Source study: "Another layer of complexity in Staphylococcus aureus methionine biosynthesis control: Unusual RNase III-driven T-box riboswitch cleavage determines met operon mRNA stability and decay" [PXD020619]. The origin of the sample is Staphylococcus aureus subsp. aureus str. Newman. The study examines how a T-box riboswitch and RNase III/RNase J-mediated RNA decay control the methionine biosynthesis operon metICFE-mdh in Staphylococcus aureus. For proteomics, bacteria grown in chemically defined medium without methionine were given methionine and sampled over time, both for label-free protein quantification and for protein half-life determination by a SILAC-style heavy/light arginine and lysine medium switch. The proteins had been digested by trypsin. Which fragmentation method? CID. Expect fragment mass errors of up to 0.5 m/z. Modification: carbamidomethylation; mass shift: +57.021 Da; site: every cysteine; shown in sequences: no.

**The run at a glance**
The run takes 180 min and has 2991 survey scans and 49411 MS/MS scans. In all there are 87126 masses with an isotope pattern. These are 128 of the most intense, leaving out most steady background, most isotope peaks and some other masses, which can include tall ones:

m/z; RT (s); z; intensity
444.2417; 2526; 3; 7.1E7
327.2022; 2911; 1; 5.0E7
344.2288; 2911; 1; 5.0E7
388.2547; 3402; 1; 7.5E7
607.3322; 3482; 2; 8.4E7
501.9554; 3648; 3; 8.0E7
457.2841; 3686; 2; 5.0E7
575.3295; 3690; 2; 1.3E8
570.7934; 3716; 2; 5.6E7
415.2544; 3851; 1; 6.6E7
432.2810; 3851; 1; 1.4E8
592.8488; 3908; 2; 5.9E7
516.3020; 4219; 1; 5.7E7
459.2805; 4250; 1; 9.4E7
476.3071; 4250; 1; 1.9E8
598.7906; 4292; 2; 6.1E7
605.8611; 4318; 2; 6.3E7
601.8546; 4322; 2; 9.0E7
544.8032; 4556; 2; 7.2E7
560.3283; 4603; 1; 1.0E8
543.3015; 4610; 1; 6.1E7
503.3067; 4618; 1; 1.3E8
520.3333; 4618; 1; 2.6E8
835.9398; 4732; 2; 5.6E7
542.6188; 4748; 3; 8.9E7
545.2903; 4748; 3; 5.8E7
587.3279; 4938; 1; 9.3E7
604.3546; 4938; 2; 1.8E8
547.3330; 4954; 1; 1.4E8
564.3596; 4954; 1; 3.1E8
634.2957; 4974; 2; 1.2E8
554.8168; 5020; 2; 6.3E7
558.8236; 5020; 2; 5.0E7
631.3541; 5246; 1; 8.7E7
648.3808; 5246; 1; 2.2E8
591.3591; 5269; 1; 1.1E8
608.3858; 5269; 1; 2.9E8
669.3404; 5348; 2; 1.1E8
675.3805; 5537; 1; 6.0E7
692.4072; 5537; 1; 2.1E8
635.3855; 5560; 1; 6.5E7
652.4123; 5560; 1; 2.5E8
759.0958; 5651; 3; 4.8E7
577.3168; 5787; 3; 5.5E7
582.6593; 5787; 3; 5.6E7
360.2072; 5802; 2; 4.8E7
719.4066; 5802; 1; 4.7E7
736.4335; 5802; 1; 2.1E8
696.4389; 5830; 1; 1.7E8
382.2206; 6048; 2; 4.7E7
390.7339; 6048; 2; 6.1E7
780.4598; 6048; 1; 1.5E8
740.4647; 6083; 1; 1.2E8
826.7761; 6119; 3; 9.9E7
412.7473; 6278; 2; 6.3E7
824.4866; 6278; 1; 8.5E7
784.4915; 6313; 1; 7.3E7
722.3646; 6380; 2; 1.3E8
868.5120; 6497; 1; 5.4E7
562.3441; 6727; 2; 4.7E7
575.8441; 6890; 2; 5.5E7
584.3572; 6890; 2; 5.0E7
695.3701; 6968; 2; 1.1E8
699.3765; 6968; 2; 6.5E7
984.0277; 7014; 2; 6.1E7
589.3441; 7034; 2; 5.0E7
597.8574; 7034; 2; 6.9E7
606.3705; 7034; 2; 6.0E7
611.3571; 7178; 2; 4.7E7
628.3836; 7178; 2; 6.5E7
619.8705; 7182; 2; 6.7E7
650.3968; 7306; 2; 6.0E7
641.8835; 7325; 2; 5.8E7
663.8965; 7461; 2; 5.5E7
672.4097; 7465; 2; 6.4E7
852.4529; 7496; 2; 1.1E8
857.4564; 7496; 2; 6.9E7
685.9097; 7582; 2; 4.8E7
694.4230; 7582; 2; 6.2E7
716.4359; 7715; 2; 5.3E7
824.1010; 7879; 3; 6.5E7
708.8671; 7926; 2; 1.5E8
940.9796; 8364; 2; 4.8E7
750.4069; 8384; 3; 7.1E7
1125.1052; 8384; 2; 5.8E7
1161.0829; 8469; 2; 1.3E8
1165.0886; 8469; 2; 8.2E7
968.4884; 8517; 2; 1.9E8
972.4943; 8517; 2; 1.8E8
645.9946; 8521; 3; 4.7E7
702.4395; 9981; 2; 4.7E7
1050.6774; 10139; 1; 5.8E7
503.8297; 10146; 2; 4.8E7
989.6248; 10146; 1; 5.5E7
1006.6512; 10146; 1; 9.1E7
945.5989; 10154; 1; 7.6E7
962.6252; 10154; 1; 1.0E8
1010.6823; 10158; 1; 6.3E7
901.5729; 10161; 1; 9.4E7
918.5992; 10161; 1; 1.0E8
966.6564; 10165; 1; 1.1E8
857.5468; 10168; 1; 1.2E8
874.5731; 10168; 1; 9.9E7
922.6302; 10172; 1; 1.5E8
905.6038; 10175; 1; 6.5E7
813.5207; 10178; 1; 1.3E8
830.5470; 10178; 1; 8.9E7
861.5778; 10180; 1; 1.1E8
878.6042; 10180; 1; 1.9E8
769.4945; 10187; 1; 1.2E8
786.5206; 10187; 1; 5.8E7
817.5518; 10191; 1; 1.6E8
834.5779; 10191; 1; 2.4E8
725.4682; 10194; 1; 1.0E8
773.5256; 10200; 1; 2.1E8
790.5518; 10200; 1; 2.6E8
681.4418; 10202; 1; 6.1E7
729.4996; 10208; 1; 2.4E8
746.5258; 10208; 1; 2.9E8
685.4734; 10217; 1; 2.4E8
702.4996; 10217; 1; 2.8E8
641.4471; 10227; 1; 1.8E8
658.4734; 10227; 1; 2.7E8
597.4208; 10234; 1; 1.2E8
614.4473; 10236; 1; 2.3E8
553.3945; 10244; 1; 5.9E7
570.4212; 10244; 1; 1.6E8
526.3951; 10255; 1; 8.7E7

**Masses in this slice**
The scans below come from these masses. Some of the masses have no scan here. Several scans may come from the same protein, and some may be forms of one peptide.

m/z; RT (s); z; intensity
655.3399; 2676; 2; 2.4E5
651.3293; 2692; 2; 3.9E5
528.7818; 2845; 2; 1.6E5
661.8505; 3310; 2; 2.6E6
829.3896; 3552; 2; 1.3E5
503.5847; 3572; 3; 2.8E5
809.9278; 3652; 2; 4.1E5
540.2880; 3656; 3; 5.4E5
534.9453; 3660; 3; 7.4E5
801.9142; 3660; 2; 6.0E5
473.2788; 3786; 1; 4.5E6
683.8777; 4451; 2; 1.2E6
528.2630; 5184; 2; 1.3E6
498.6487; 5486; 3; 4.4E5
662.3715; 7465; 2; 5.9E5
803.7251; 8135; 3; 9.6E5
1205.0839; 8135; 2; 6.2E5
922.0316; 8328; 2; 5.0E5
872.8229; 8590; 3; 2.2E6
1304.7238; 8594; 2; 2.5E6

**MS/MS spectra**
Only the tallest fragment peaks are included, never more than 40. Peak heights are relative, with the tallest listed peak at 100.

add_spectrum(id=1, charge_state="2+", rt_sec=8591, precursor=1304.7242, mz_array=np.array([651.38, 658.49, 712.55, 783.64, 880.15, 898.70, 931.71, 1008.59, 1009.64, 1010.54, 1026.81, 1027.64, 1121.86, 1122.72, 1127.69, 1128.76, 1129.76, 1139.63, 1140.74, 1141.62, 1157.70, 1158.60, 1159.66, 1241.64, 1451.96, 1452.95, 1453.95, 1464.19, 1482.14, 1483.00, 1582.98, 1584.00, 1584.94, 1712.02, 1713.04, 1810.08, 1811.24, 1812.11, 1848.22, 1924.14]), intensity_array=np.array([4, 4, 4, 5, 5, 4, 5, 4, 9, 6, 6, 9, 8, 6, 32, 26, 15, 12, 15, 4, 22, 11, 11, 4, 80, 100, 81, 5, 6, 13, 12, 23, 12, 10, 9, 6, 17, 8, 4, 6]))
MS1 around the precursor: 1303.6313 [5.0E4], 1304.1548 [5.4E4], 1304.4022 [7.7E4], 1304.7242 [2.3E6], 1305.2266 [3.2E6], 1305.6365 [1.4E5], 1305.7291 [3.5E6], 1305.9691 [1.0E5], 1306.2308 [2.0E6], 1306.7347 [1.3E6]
Interpretation: GIDSLLSIVQMPGGIPVATTAIGAAGAK
Chance of being right: 45%
Other candidates: GLDSLLSIVQMPGGIPVATTAIGAAGAK, probability 45%
I/L variants: identical fragment masses.
Source protein: N5-carboxyaminoimidazole ribonucleotide mutase (purE, A0A0H3K7Y1)
What each peak is under the best match:
898.70 → b9
931.71 → y11
1008.59 → b10-18
1009.64 → b10-17
1010.54 → b10-17 13C
1026.81 → b10
1127.69 → y13
1128.76 → y13 13C
1139.63 → b11-18
1140.74 → b11-17
1141.62 → b11-17 13C
1157.70 → b11
1158.60 → b11 13C
1451.96 → y17
1582.98 → y18
1810.08 → y20

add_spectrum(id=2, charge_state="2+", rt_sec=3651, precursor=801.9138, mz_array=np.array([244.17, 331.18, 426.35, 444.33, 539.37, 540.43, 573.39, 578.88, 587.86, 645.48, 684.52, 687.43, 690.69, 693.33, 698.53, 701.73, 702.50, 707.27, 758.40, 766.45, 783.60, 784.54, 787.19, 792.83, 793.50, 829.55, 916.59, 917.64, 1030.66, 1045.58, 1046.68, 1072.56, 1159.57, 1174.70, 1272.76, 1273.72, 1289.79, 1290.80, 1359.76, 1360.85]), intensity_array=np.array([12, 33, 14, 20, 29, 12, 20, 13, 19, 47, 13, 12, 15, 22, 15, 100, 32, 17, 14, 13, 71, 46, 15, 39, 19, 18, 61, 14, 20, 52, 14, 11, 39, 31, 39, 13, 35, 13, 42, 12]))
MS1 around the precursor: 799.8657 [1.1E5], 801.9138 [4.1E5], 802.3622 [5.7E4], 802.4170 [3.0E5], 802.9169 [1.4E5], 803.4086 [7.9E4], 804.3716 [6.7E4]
Interpretation: SLLDEESKQEISPK
Chance of being right: 99%
Source protein: ATP-dependent protease ATPase subunit HslU (hslU, A6QGF4)
What each peak is:
244.17 → y2
331.18 → y3
426.35 → y4-18
444.33 → y4
573.39 → y5
578.88 → y10-18^2+
587.86 → y10^2+
645.48 → y11^2+
684.52 → y6-17
687.43 → b6
758.40 → y13^2+
792.83 → precursor-18^2+
829.55 → y7
916.59 → y8
917.64 → y8 13C
1030.66 → b9
1045.58 → y9
1046.68 → y9 13C
1159.57 → b10
1174.70 → y10
1272.76 → b11
1273.72 → b11 13C
1289.79 → y11
1290.80 → y11 13C
1359.76 → b12
1360.85 → b12 13C

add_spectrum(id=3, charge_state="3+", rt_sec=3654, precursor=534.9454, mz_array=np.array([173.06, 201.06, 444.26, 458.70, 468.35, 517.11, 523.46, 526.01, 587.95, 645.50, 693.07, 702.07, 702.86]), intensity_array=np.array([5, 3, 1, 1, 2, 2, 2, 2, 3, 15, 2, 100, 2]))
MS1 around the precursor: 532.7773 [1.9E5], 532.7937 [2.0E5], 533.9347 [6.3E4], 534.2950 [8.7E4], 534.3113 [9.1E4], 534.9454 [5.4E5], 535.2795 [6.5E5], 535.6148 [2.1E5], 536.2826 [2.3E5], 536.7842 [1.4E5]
Same neutral mass as scan 2, in a different charge state and at about the same time. Shared peaks include scan 2's y4, y10^2+ and y11^2+.
Interpretation: SLLDEESKQEISPK
Chance of being right: 90%
Source protein: ATP-dependent protease ATPase subunit HslU (hslU, A6QGF4)
What each peak is:
173.06 → a2
201.06 → b2
444.26 → y4
468.35 → y12^3+
587.95 → y10^2+
645.50 → y11^2+
693.07 → y12-18^2+
702.07 → y12^2+

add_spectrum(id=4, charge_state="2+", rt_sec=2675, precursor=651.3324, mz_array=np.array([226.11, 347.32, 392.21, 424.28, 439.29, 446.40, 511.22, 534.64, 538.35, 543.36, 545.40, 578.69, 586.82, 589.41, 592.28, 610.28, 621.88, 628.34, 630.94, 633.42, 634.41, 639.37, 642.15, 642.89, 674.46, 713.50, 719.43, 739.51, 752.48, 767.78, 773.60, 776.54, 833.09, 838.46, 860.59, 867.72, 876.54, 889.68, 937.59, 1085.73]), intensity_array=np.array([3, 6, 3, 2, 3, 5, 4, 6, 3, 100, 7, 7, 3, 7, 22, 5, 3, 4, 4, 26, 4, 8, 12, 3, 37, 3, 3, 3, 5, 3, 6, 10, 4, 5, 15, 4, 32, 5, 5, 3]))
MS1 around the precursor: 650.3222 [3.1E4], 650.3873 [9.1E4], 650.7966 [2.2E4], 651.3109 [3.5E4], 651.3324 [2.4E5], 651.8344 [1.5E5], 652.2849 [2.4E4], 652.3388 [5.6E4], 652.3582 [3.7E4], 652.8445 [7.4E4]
Interpretation: ESPQSVEVVAEK
Chance of being right: 99%
Source protein: Alanine racemase (alr, A6QIR5) (or a close relative)
What each peak is:
347.32 → y3
424.28 → b4-18
446.40 → y4
543.36 → y10^2+
545.40 → y5
628.34 → b6
642.15 → precursor-18^2+
674.46 → y6
739.51 → b7-18
773.60 → y7
838.46 → b8-18
860.59 → y8
937.59 → b9-18
1085.73 → y10

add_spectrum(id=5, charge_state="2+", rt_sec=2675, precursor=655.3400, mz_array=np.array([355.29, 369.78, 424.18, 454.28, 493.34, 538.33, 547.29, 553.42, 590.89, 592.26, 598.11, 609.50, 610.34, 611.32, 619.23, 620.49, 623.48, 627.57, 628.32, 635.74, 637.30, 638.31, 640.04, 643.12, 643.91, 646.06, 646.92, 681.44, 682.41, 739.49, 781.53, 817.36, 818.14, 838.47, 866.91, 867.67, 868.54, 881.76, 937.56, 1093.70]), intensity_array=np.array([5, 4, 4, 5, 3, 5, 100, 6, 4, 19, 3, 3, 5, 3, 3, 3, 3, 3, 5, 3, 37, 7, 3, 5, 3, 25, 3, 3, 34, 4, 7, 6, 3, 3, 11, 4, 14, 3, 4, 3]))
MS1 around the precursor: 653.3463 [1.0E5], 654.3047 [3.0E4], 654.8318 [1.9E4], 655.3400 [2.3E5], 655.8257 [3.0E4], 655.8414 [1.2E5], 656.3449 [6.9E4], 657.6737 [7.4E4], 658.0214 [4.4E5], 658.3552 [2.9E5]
Compared with scan 4, this peptide measures about 8.02 Da heavier. Recurring here: that scan's b6. Moved by the same mass: that scan's y3 to 355.29, y4 to 454.28, y5 to 553.42, y6 to 682.41, y7 to 781.53.
Interpretation: ESPQSVEVVAEK[+8.0142]
Chance of being right: 99%
Source protein: Alanine racemase (alr, A6QIR5) (or a close relative)
What each peak is:
355.29 → y3
424.18 → b4-18
454.28 → y4
547.29 → y10^2+
553.42 → y5
590.89 → y11^2+
610.34 → b6-18
628.32 → b6
646.06 → precursor-18^2+
682.41 → y6
739.49 → b7-18
781.53 → y7
838.47 → b8-18
868.54 → y8
937.56 → b9-18
1093.70 → y10

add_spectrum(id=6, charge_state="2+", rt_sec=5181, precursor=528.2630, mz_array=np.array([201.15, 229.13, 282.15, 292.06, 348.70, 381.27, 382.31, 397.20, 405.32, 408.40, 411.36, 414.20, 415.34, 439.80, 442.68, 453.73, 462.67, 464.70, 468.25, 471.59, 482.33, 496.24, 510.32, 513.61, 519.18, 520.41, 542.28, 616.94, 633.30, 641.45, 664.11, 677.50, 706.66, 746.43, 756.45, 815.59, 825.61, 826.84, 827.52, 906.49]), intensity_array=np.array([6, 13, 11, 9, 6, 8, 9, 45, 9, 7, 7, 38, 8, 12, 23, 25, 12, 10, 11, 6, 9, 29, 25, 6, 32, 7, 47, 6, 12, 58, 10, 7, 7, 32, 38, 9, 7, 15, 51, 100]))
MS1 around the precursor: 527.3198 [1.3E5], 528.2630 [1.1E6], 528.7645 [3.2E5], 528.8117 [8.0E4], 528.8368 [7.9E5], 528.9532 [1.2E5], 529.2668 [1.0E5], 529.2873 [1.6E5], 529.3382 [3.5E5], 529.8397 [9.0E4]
Interpretation: EVADVHLCL
Chance of being right: 99%
Source protein: 4-amino-4-deoxychorismate lyase (pabC, A0A0H3KBG6)
What each peak is:
201.15 → a2
229.13 → b2
282.15 → b3-18
292.06 → y2
397.20 → b4-18
405.32 → y3
414.20 → y7^2+
496.24 → b5-18
519.18 → precursor-18^2+
542.28 → y4
633.30 → b6-18
641.45 → y5
746.43 → b7-18
756.45 → y6
827.52 → y7
906.49 → b8-18

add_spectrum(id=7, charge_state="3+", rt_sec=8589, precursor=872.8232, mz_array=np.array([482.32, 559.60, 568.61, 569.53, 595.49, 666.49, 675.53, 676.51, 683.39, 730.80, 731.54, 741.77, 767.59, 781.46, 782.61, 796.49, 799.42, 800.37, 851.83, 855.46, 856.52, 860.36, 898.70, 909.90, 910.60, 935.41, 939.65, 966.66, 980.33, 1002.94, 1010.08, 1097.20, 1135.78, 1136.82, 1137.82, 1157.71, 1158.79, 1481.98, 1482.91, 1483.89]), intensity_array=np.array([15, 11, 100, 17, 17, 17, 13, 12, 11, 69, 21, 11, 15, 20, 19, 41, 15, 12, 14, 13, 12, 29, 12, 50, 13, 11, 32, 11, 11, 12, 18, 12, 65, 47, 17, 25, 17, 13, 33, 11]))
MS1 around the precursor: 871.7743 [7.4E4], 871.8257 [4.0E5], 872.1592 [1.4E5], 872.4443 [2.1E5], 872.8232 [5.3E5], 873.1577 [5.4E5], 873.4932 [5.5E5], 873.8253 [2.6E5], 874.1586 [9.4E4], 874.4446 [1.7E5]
Interpretation: GIDSLLSIVQMPGGIPVATTAIGAAGAK[+8.0142]
Chance of being right: 60%
Other candidates: GLDSLLSIVQMPGGIPVATTAIGAAGAK[+8.0142], probability 25%
I/L variants: identical fragment masses.
Source protein: N5-carboxyaminoimidazole ribonucleotide mutase (purE, A0A0H3K7Y1)
What each peak is under the best match:
482.32 → y6
568.61 → y13^2+
595.49 → y7
666.49 → y8
730.80 → y17^2+
741.77 → b15^2+
767.59 → y9
799.42 → b8
860.36 → y19^2+
898.70 → b9
909.90 → y20^2+
939.65 → y11
1135.78 → y13
1136.82 → y13 13C
1157.71 → b11
1158.79 → b11 13C
1481.98 → b15

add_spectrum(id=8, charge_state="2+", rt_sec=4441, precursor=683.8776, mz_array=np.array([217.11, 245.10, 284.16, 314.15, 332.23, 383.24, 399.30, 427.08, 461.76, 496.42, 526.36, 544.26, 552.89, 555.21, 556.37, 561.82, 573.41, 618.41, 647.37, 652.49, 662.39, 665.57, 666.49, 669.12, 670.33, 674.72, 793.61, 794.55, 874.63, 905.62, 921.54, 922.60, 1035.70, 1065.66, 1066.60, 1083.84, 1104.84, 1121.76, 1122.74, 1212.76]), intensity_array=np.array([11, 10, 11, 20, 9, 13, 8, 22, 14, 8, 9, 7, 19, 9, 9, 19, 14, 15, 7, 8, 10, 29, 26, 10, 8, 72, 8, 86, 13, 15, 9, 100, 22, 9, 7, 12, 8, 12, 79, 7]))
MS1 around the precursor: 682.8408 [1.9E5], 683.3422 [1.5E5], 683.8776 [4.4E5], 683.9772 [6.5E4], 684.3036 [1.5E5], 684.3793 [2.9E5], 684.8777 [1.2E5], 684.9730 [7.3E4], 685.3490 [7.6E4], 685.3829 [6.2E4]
Interpretation: MLSIQNPSLVEK[+8.0142]
Chance of being right: 99%
Source protein: N5-carboxyaminoimidazole ribonucleotide mutase (purE, A0A0H3K7Y1)
What each peak is:
217.11 → a2
245.10 → b2
284.16 → y2
314.15 → b3-18
332.23 → b3
383.24 → y3
461.76 → y8^2+
496.42 → y4
552.89 → y10-18^2+
561.82 → y10^2+
573.41 → b5
618.41 → y11^2+
662.39 → y6-18
674.72 → precursor-18^2+
794.55 → y7
905.62 → y8-17
922.60 → y8
1035.70 → y9
1065.66 → b10-18
1104.84 → y10-18
1122.74 → y10
1212.76 → b11

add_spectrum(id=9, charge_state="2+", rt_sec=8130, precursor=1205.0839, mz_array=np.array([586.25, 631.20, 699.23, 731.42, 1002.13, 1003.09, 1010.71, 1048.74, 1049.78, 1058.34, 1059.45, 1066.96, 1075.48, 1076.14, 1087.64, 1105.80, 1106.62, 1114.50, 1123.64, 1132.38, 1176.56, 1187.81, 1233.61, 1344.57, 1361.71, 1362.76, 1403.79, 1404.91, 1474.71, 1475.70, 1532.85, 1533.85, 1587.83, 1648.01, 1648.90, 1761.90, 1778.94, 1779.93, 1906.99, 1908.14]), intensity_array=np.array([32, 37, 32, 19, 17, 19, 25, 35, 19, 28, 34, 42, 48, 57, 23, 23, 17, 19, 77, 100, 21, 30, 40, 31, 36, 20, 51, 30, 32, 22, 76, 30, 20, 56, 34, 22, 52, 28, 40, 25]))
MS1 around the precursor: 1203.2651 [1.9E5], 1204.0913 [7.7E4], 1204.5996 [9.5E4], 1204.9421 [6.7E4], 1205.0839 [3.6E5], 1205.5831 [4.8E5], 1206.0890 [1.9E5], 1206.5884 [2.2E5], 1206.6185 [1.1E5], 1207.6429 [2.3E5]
Interpretation: LNQYESSLIQKVEDMQNELQ
Chance of being right: 99%
Source protein: N5-carboxyaminoimidazole ribonucleotide mutase (purE, A0A0H3K7Y1)
What each peak is:
631.20 → y5 or b5-17
1002.13 → b17-18^2+
1048.74 → b9
1049.78 → b9 13C
1075.48 → b18^2+
1132.38 → b19^2+
1176.56 → b10
1233.61 → y10
1361.71 → y11
1362.76 → y11 13C
1403.79 → b12
1404.91 → b12 13C
1474.71 → y12
1475.70 → y12 13C
1532.85 → b13
1533.85 → b13 13C
1587.83 → y13
1648.01 → b14
1648.90 → b14 13C
1761.90 → y15
1778.94 → b15
1779.93 → b15 13C
1906.99 → b16
1908.14 → b16 13C

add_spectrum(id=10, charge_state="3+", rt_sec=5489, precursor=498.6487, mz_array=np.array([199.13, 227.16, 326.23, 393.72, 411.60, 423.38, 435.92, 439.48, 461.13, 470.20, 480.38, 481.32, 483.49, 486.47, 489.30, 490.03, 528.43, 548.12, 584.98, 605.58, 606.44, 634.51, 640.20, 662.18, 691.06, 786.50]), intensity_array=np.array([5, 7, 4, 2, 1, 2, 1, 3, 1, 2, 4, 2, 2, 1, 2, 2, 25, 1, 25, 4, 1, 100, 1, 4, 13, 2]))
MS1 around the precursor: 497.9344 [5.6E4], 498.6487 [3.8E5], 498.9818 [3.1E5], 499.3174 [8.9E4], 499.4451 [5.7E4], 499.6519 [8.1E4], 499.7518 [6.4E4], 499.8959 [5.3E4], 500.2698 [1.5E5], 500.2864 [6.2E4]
Interpretation: ILVLGVLPAKDIDK
Chance of being right: 90%
Source protein: Alanine racemase (alr, A6QIR5) (or a close relative)
What each peak is:
199.13 → a2
227.16 → b2
326.23 → b3
423.38 → y12^3+
528.43 → y10^2+
584.98 → y11^2+
634.51 → y12^2+
691.06 → y13^2+
786.50 → y7

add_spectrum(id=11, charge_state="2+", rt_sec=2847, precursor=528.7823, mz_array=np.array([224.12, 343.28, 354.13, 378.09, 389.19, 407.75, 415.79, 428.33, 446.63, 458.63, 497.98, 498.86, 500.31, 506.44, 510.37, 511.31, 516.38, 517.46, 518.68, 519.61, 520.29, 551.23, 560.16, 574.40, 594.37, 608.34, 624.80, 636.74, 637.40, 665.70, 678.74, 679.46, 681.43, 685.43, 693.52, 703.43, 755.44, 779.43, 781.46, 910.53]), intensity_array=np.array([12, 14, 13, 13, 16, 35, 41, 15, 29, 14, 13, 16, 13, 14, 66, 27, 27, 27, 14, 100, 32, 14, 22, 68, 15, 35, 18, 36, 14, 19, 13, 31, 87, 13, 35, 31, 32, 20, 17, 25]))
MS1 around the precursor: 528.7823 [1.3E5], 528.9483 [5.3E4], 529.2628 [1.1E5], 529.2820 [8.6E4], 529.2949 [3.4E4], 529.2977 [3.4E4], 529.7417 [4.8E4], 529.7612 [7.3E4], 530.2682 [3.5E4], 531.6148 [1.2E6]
Interpretation: [-17.0265]-QLEEGKLEK
Chance of being right: 99%
Source protein: ATP-dependent protease ATPase subunit HslU (hslU, A6QGF4)
What each peak is:
354.13 → b3
389.19 → y3
500.31 → y4-17
517.46 → y4
519.61 → precursor-18^2+
574.40 → y5
685.43 → y6-18
703.43 → y6
781.46 → b7
910.53 → b8

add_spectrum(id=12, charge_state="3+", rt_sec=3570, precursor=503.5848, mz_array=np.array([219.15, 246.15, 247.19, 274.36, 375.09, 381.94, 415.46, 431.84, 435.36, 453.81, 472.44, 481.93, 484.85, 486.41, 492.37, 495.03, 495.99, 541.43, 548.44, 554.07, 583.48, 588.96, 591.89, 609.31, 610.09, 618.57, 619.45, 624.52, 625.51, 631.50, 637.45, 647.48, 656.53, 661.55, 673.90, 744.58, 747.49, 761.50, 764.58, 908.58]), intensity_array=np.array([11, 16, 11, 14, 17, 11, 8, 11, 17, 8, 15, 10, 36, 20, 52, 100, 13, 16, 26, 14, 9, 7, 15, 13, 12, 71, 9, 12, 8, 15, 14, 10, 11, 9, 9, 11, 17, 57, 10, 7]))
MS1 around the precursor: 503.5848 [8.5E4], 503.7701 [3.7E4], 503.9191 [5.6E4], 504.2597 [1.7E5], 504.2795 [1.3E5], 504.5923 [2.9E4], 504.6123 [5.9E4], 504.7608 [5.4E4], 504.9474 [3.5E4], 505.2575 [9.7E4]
Interpretation: CIEDNDTIIIHR[+10.0083]
Chance of being right: 99%
Source protein: RecJ-like phosphoesterase (NWMN_1598, A0A0H3K906)
What each peak is:
246.15 → a2
274.36 → b2
381.94 → y6^2+
435.36 → y3
472.44 → b8-18^2+
548.44 → y4
554.07 → y9^2+
618.57 → y10^2+
661.55 → y5
747.49 → b6

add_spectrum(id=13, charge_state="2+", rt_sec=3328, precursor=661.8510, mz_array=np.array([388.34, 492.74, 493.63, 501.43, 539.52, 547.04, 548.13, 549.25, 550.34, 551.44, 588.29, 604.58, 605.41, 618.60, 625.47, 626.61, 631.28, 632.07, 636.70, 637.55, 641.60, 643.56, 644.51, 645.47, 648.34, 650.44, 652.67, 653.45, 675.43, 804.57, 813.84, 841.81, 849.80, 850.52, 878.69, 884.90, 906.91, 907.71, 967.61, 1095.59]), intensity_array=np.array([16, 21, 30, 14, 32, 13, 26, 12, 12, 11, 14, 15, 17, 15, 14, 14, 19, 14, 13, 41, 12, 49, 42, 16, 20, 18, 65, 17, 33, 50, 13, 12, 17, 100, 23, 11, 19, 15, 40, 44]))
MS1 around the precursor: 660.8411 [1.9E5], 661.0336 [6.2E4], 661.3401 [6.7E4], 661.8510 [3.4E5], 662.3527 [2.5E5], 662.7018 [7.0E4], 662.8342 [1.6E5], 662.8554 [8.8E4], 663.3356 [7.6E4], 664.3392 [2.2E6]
Against scan 9, this peptide measures about 1086.47 Da lighter. Moved by the same mass: scan 9's y12 to 388.34 (y3 here), y13 to 501.43 (y4 here), y15 to 675.43 (y6 here).
Interpretation: LNQYESSLIQK
Chance of being right: 99%
Source protein: N5-carboxyaminoimidazole ribonucleotide mutase (purE, A0A0H3K7Y1)
What each peak is:
388.34 → y3
501.43 → y4
588.29 → y5
605.41 → y10^2+
631.28 → b5-17
648.34 → b5
652.67 → precursor-18^2+
675.43 → y6
804.57 → y7
967.61 → y8
1095.59 → y9

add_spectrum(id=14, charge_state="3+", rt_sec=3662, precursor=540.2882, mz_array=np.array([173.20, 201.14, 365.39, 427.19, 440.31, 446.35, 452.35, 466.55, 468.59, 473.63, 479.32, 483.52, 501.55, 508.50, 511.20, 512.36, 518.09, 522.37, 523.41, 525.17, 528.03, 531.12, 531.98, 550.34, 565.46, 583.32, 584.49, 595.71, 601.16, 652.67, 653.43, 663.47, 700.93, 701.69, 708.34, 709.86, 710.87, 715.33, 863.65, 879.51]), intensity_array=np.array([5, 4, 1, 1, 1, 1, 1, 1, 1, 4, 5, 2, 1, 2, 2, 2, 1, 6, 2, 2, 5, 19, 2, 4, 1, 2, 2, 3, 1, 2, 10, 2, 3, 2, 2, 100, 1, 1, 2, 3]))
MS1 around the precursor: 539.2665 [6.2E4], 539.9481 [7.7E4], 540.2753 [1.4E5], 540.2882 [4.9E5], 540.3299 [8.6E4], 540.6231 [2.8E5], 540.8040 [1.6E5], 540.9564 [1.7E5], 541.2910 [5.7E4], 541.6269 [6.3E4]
Relative to scan 3, this peptide measures about 16.03 Da heavier. Recurring here: scan 3's b2. Moved by the same mass, divided by the ion's charge: scan 3's y10^2+ to 595.71, y11^2+ to 653.43, y12^2+ to 709.86, y12^3+ to 473.63.
Interpretation: SLLDEESK[+8.0142]QEISPK[+8.0142]
Chance of being right: 99%
Source protein: ATP-dependent protease ATPase subunit HslU (hslU, A6QGF4)
What each peak is:
173.20 → a2
201.14 → b2
473.63 → y12^3+
522.37 → y9-18^2+
531.12 → y9^2+
595.71 → y10^2+
653.43 → y11^2+
700.93 → y12-18^2+
709.86 → y12^2+

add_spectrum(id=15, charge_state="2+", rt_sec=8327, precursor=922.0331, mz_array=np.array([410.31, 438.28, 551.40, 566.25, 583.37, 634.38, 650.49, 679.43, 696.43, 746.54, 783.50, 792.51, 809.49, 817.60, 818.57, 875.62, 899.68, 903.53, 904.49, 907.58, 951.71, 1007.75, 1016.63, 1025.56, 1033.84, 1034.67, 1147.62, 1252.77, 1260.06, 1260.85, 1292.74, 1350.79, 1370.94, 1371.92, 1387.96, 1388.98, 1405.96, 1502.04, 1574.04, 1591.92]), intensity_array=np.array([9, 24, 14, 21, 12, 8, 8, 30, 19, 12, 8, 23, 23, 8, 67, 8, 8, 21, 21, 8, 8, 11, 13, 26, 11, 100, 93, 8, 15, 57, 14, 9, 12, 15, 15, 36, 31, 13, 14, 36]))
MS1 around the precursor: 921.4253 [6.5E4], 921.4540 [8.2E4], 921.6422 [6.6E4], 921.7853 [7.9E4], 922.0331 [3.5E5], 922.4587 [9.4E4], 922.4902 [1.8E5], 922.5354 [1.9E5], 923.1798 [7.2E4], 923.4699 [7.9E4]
Interpretation: VGNALQLLDTPGILWPK[+8.0142]
Chance of being right: 99%
Source protein: Ribosome biogenesis GTPase A (NWMN_1153, A0A0H3KCE7)
What each peak is:
438.28 → y3 or b5-17
551.40 → y4
566.25 → b6-17
583.37 → b6
679.43 → b7-17
696.43 → b7
792.51 → b8-17
809.49 → b8
818.57 → y7
907.58 → b9-17
1016.63 → y9-18
1025.56 → b10
1034.67 → y9
1147.62 → y10
1260.85 → y11
1292.74 → b13
1371.92 → y12-17
1388.98 → y12
1405.96 → b14
1502.04 → y13
1591.92 → b15

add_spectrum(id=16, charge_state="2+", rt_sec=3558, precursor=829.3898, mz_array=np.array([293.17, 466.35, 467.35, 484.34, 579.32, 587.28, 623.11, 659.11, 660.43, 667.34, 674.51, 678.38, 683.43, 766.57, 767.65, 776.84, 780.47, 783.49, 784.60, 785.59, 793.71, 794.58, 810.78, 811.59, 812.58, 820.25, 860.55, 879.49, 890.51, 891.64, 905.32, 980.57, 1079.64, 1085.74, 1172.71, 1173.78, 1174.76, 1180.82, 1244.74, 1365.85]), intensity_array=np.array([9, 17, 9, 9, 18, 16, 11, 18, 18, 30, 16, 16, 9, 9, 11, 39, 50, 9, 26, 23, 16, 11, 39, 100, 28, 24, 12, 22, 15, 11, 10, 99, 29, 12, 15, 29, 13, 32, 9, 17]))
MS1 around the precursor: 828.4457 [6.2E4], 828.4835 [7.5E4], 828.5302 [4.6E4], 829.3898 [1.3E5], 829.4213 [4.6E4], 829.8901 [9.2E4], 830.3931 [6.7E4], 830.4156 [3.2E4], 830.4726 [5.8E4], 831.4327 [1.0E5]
Interpretation: YEGQTVTVLCEGSSK
Chance of being right: 99%
Source protein: tRNA-2-methylthio-N(6)-dimethylallyladenosine synthase (miaB, A6QGJ1)
What each peak is:
293.17 → b2
579.32 → b5
660.43 → b6-18
667.34 → y6
674.51 → y13-18^2+
678.38 → b6
683.43 → y13^2+
780.47 → y7
860.55 → b8-18
879.49 → y8
980.57 → y9
1079.64 → y10
1180.82 → y11
1365.85 → y13

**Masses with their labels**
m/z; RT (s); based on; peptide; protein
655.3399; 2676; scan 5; ESPQSVEVVAEK[+8.0142]; alr (or a close relative)
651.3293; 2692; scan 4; ESPQSVEVVAEK; alr (or a close relative)
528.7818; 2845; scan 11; [-17.0265]-QLEEGKLEK; hslU
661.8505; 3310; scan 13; LNQYESSLIQK; purE
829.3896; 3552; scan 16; YEGQTVTVLCEGSSK; miaB
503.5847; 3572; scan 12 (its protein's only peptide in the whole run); CIEDNDTIIIHR[+10.0083]; RecJ-like phosphoesterase (A0A0H3K906) (rests on one peptide)
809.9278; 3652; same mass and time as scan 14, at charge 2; SLLDEESK[+8.0142]QEISPK[+8.0142]; hslU
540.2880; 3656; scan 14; SLLDEESK[+8.0142]QEISPK[+8.0142]; hslU
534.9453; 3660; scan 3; SLLDEESKQEISPK; hslU
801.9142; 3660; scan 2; SLLDEESKQEISPK; hslU
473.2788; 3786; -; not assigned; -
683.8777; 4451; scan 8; MLSIQNPSLVEK[+8.0142]; purE
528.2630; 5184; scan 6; EVADVHLCL; pabC
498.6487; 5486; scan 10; ILVLGVLPAKDIDK; alr (or a close relative)
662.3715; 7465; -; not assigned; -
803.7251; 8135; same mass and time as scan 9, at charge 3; LNQYESSLIQKVEDMQNELQ; purE
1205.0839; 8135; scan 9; LNQYESSLIQKVEDMQNELQ; purE
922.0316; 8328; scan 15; VGNALQLLDTPGILWPK[+8.0142]; Ribosome biogenesis GTPase A (A0A0H3KCE7)
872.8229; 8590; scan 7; GIDSLLSIVQMPGGIPVATTAIGAAGAK[+8.0142] (I or L uncertain); purE
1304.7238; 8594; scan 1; GIDSLLSIVQMPGGIPVATTAIGAAGAK (I or L uncertain); purE

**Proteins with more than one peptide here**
- Scans 1, 7, 8, 9 and 13: 4 peptides of N5-carboxyaminoimidazole ribonucleotide mutase (purE, A0A0H3K7Y1). These scans cover residues 93-120 and 129-160 of its 160 residues.
- Scans 2, 3, 11 and 14: 2 peptides of ATP-dependent protease ATPase subunit HslU (hslU, A6QGF4). These scans cover residues 42-55 and 190-198 of its 467 residues.
- Scans 4, 5 and 10: 2 peptides of Alanine racemase (alr, A6QIR5). These scans cover residues 82-95 and 337-348 of its 382 residues. Each could also come from a close relative.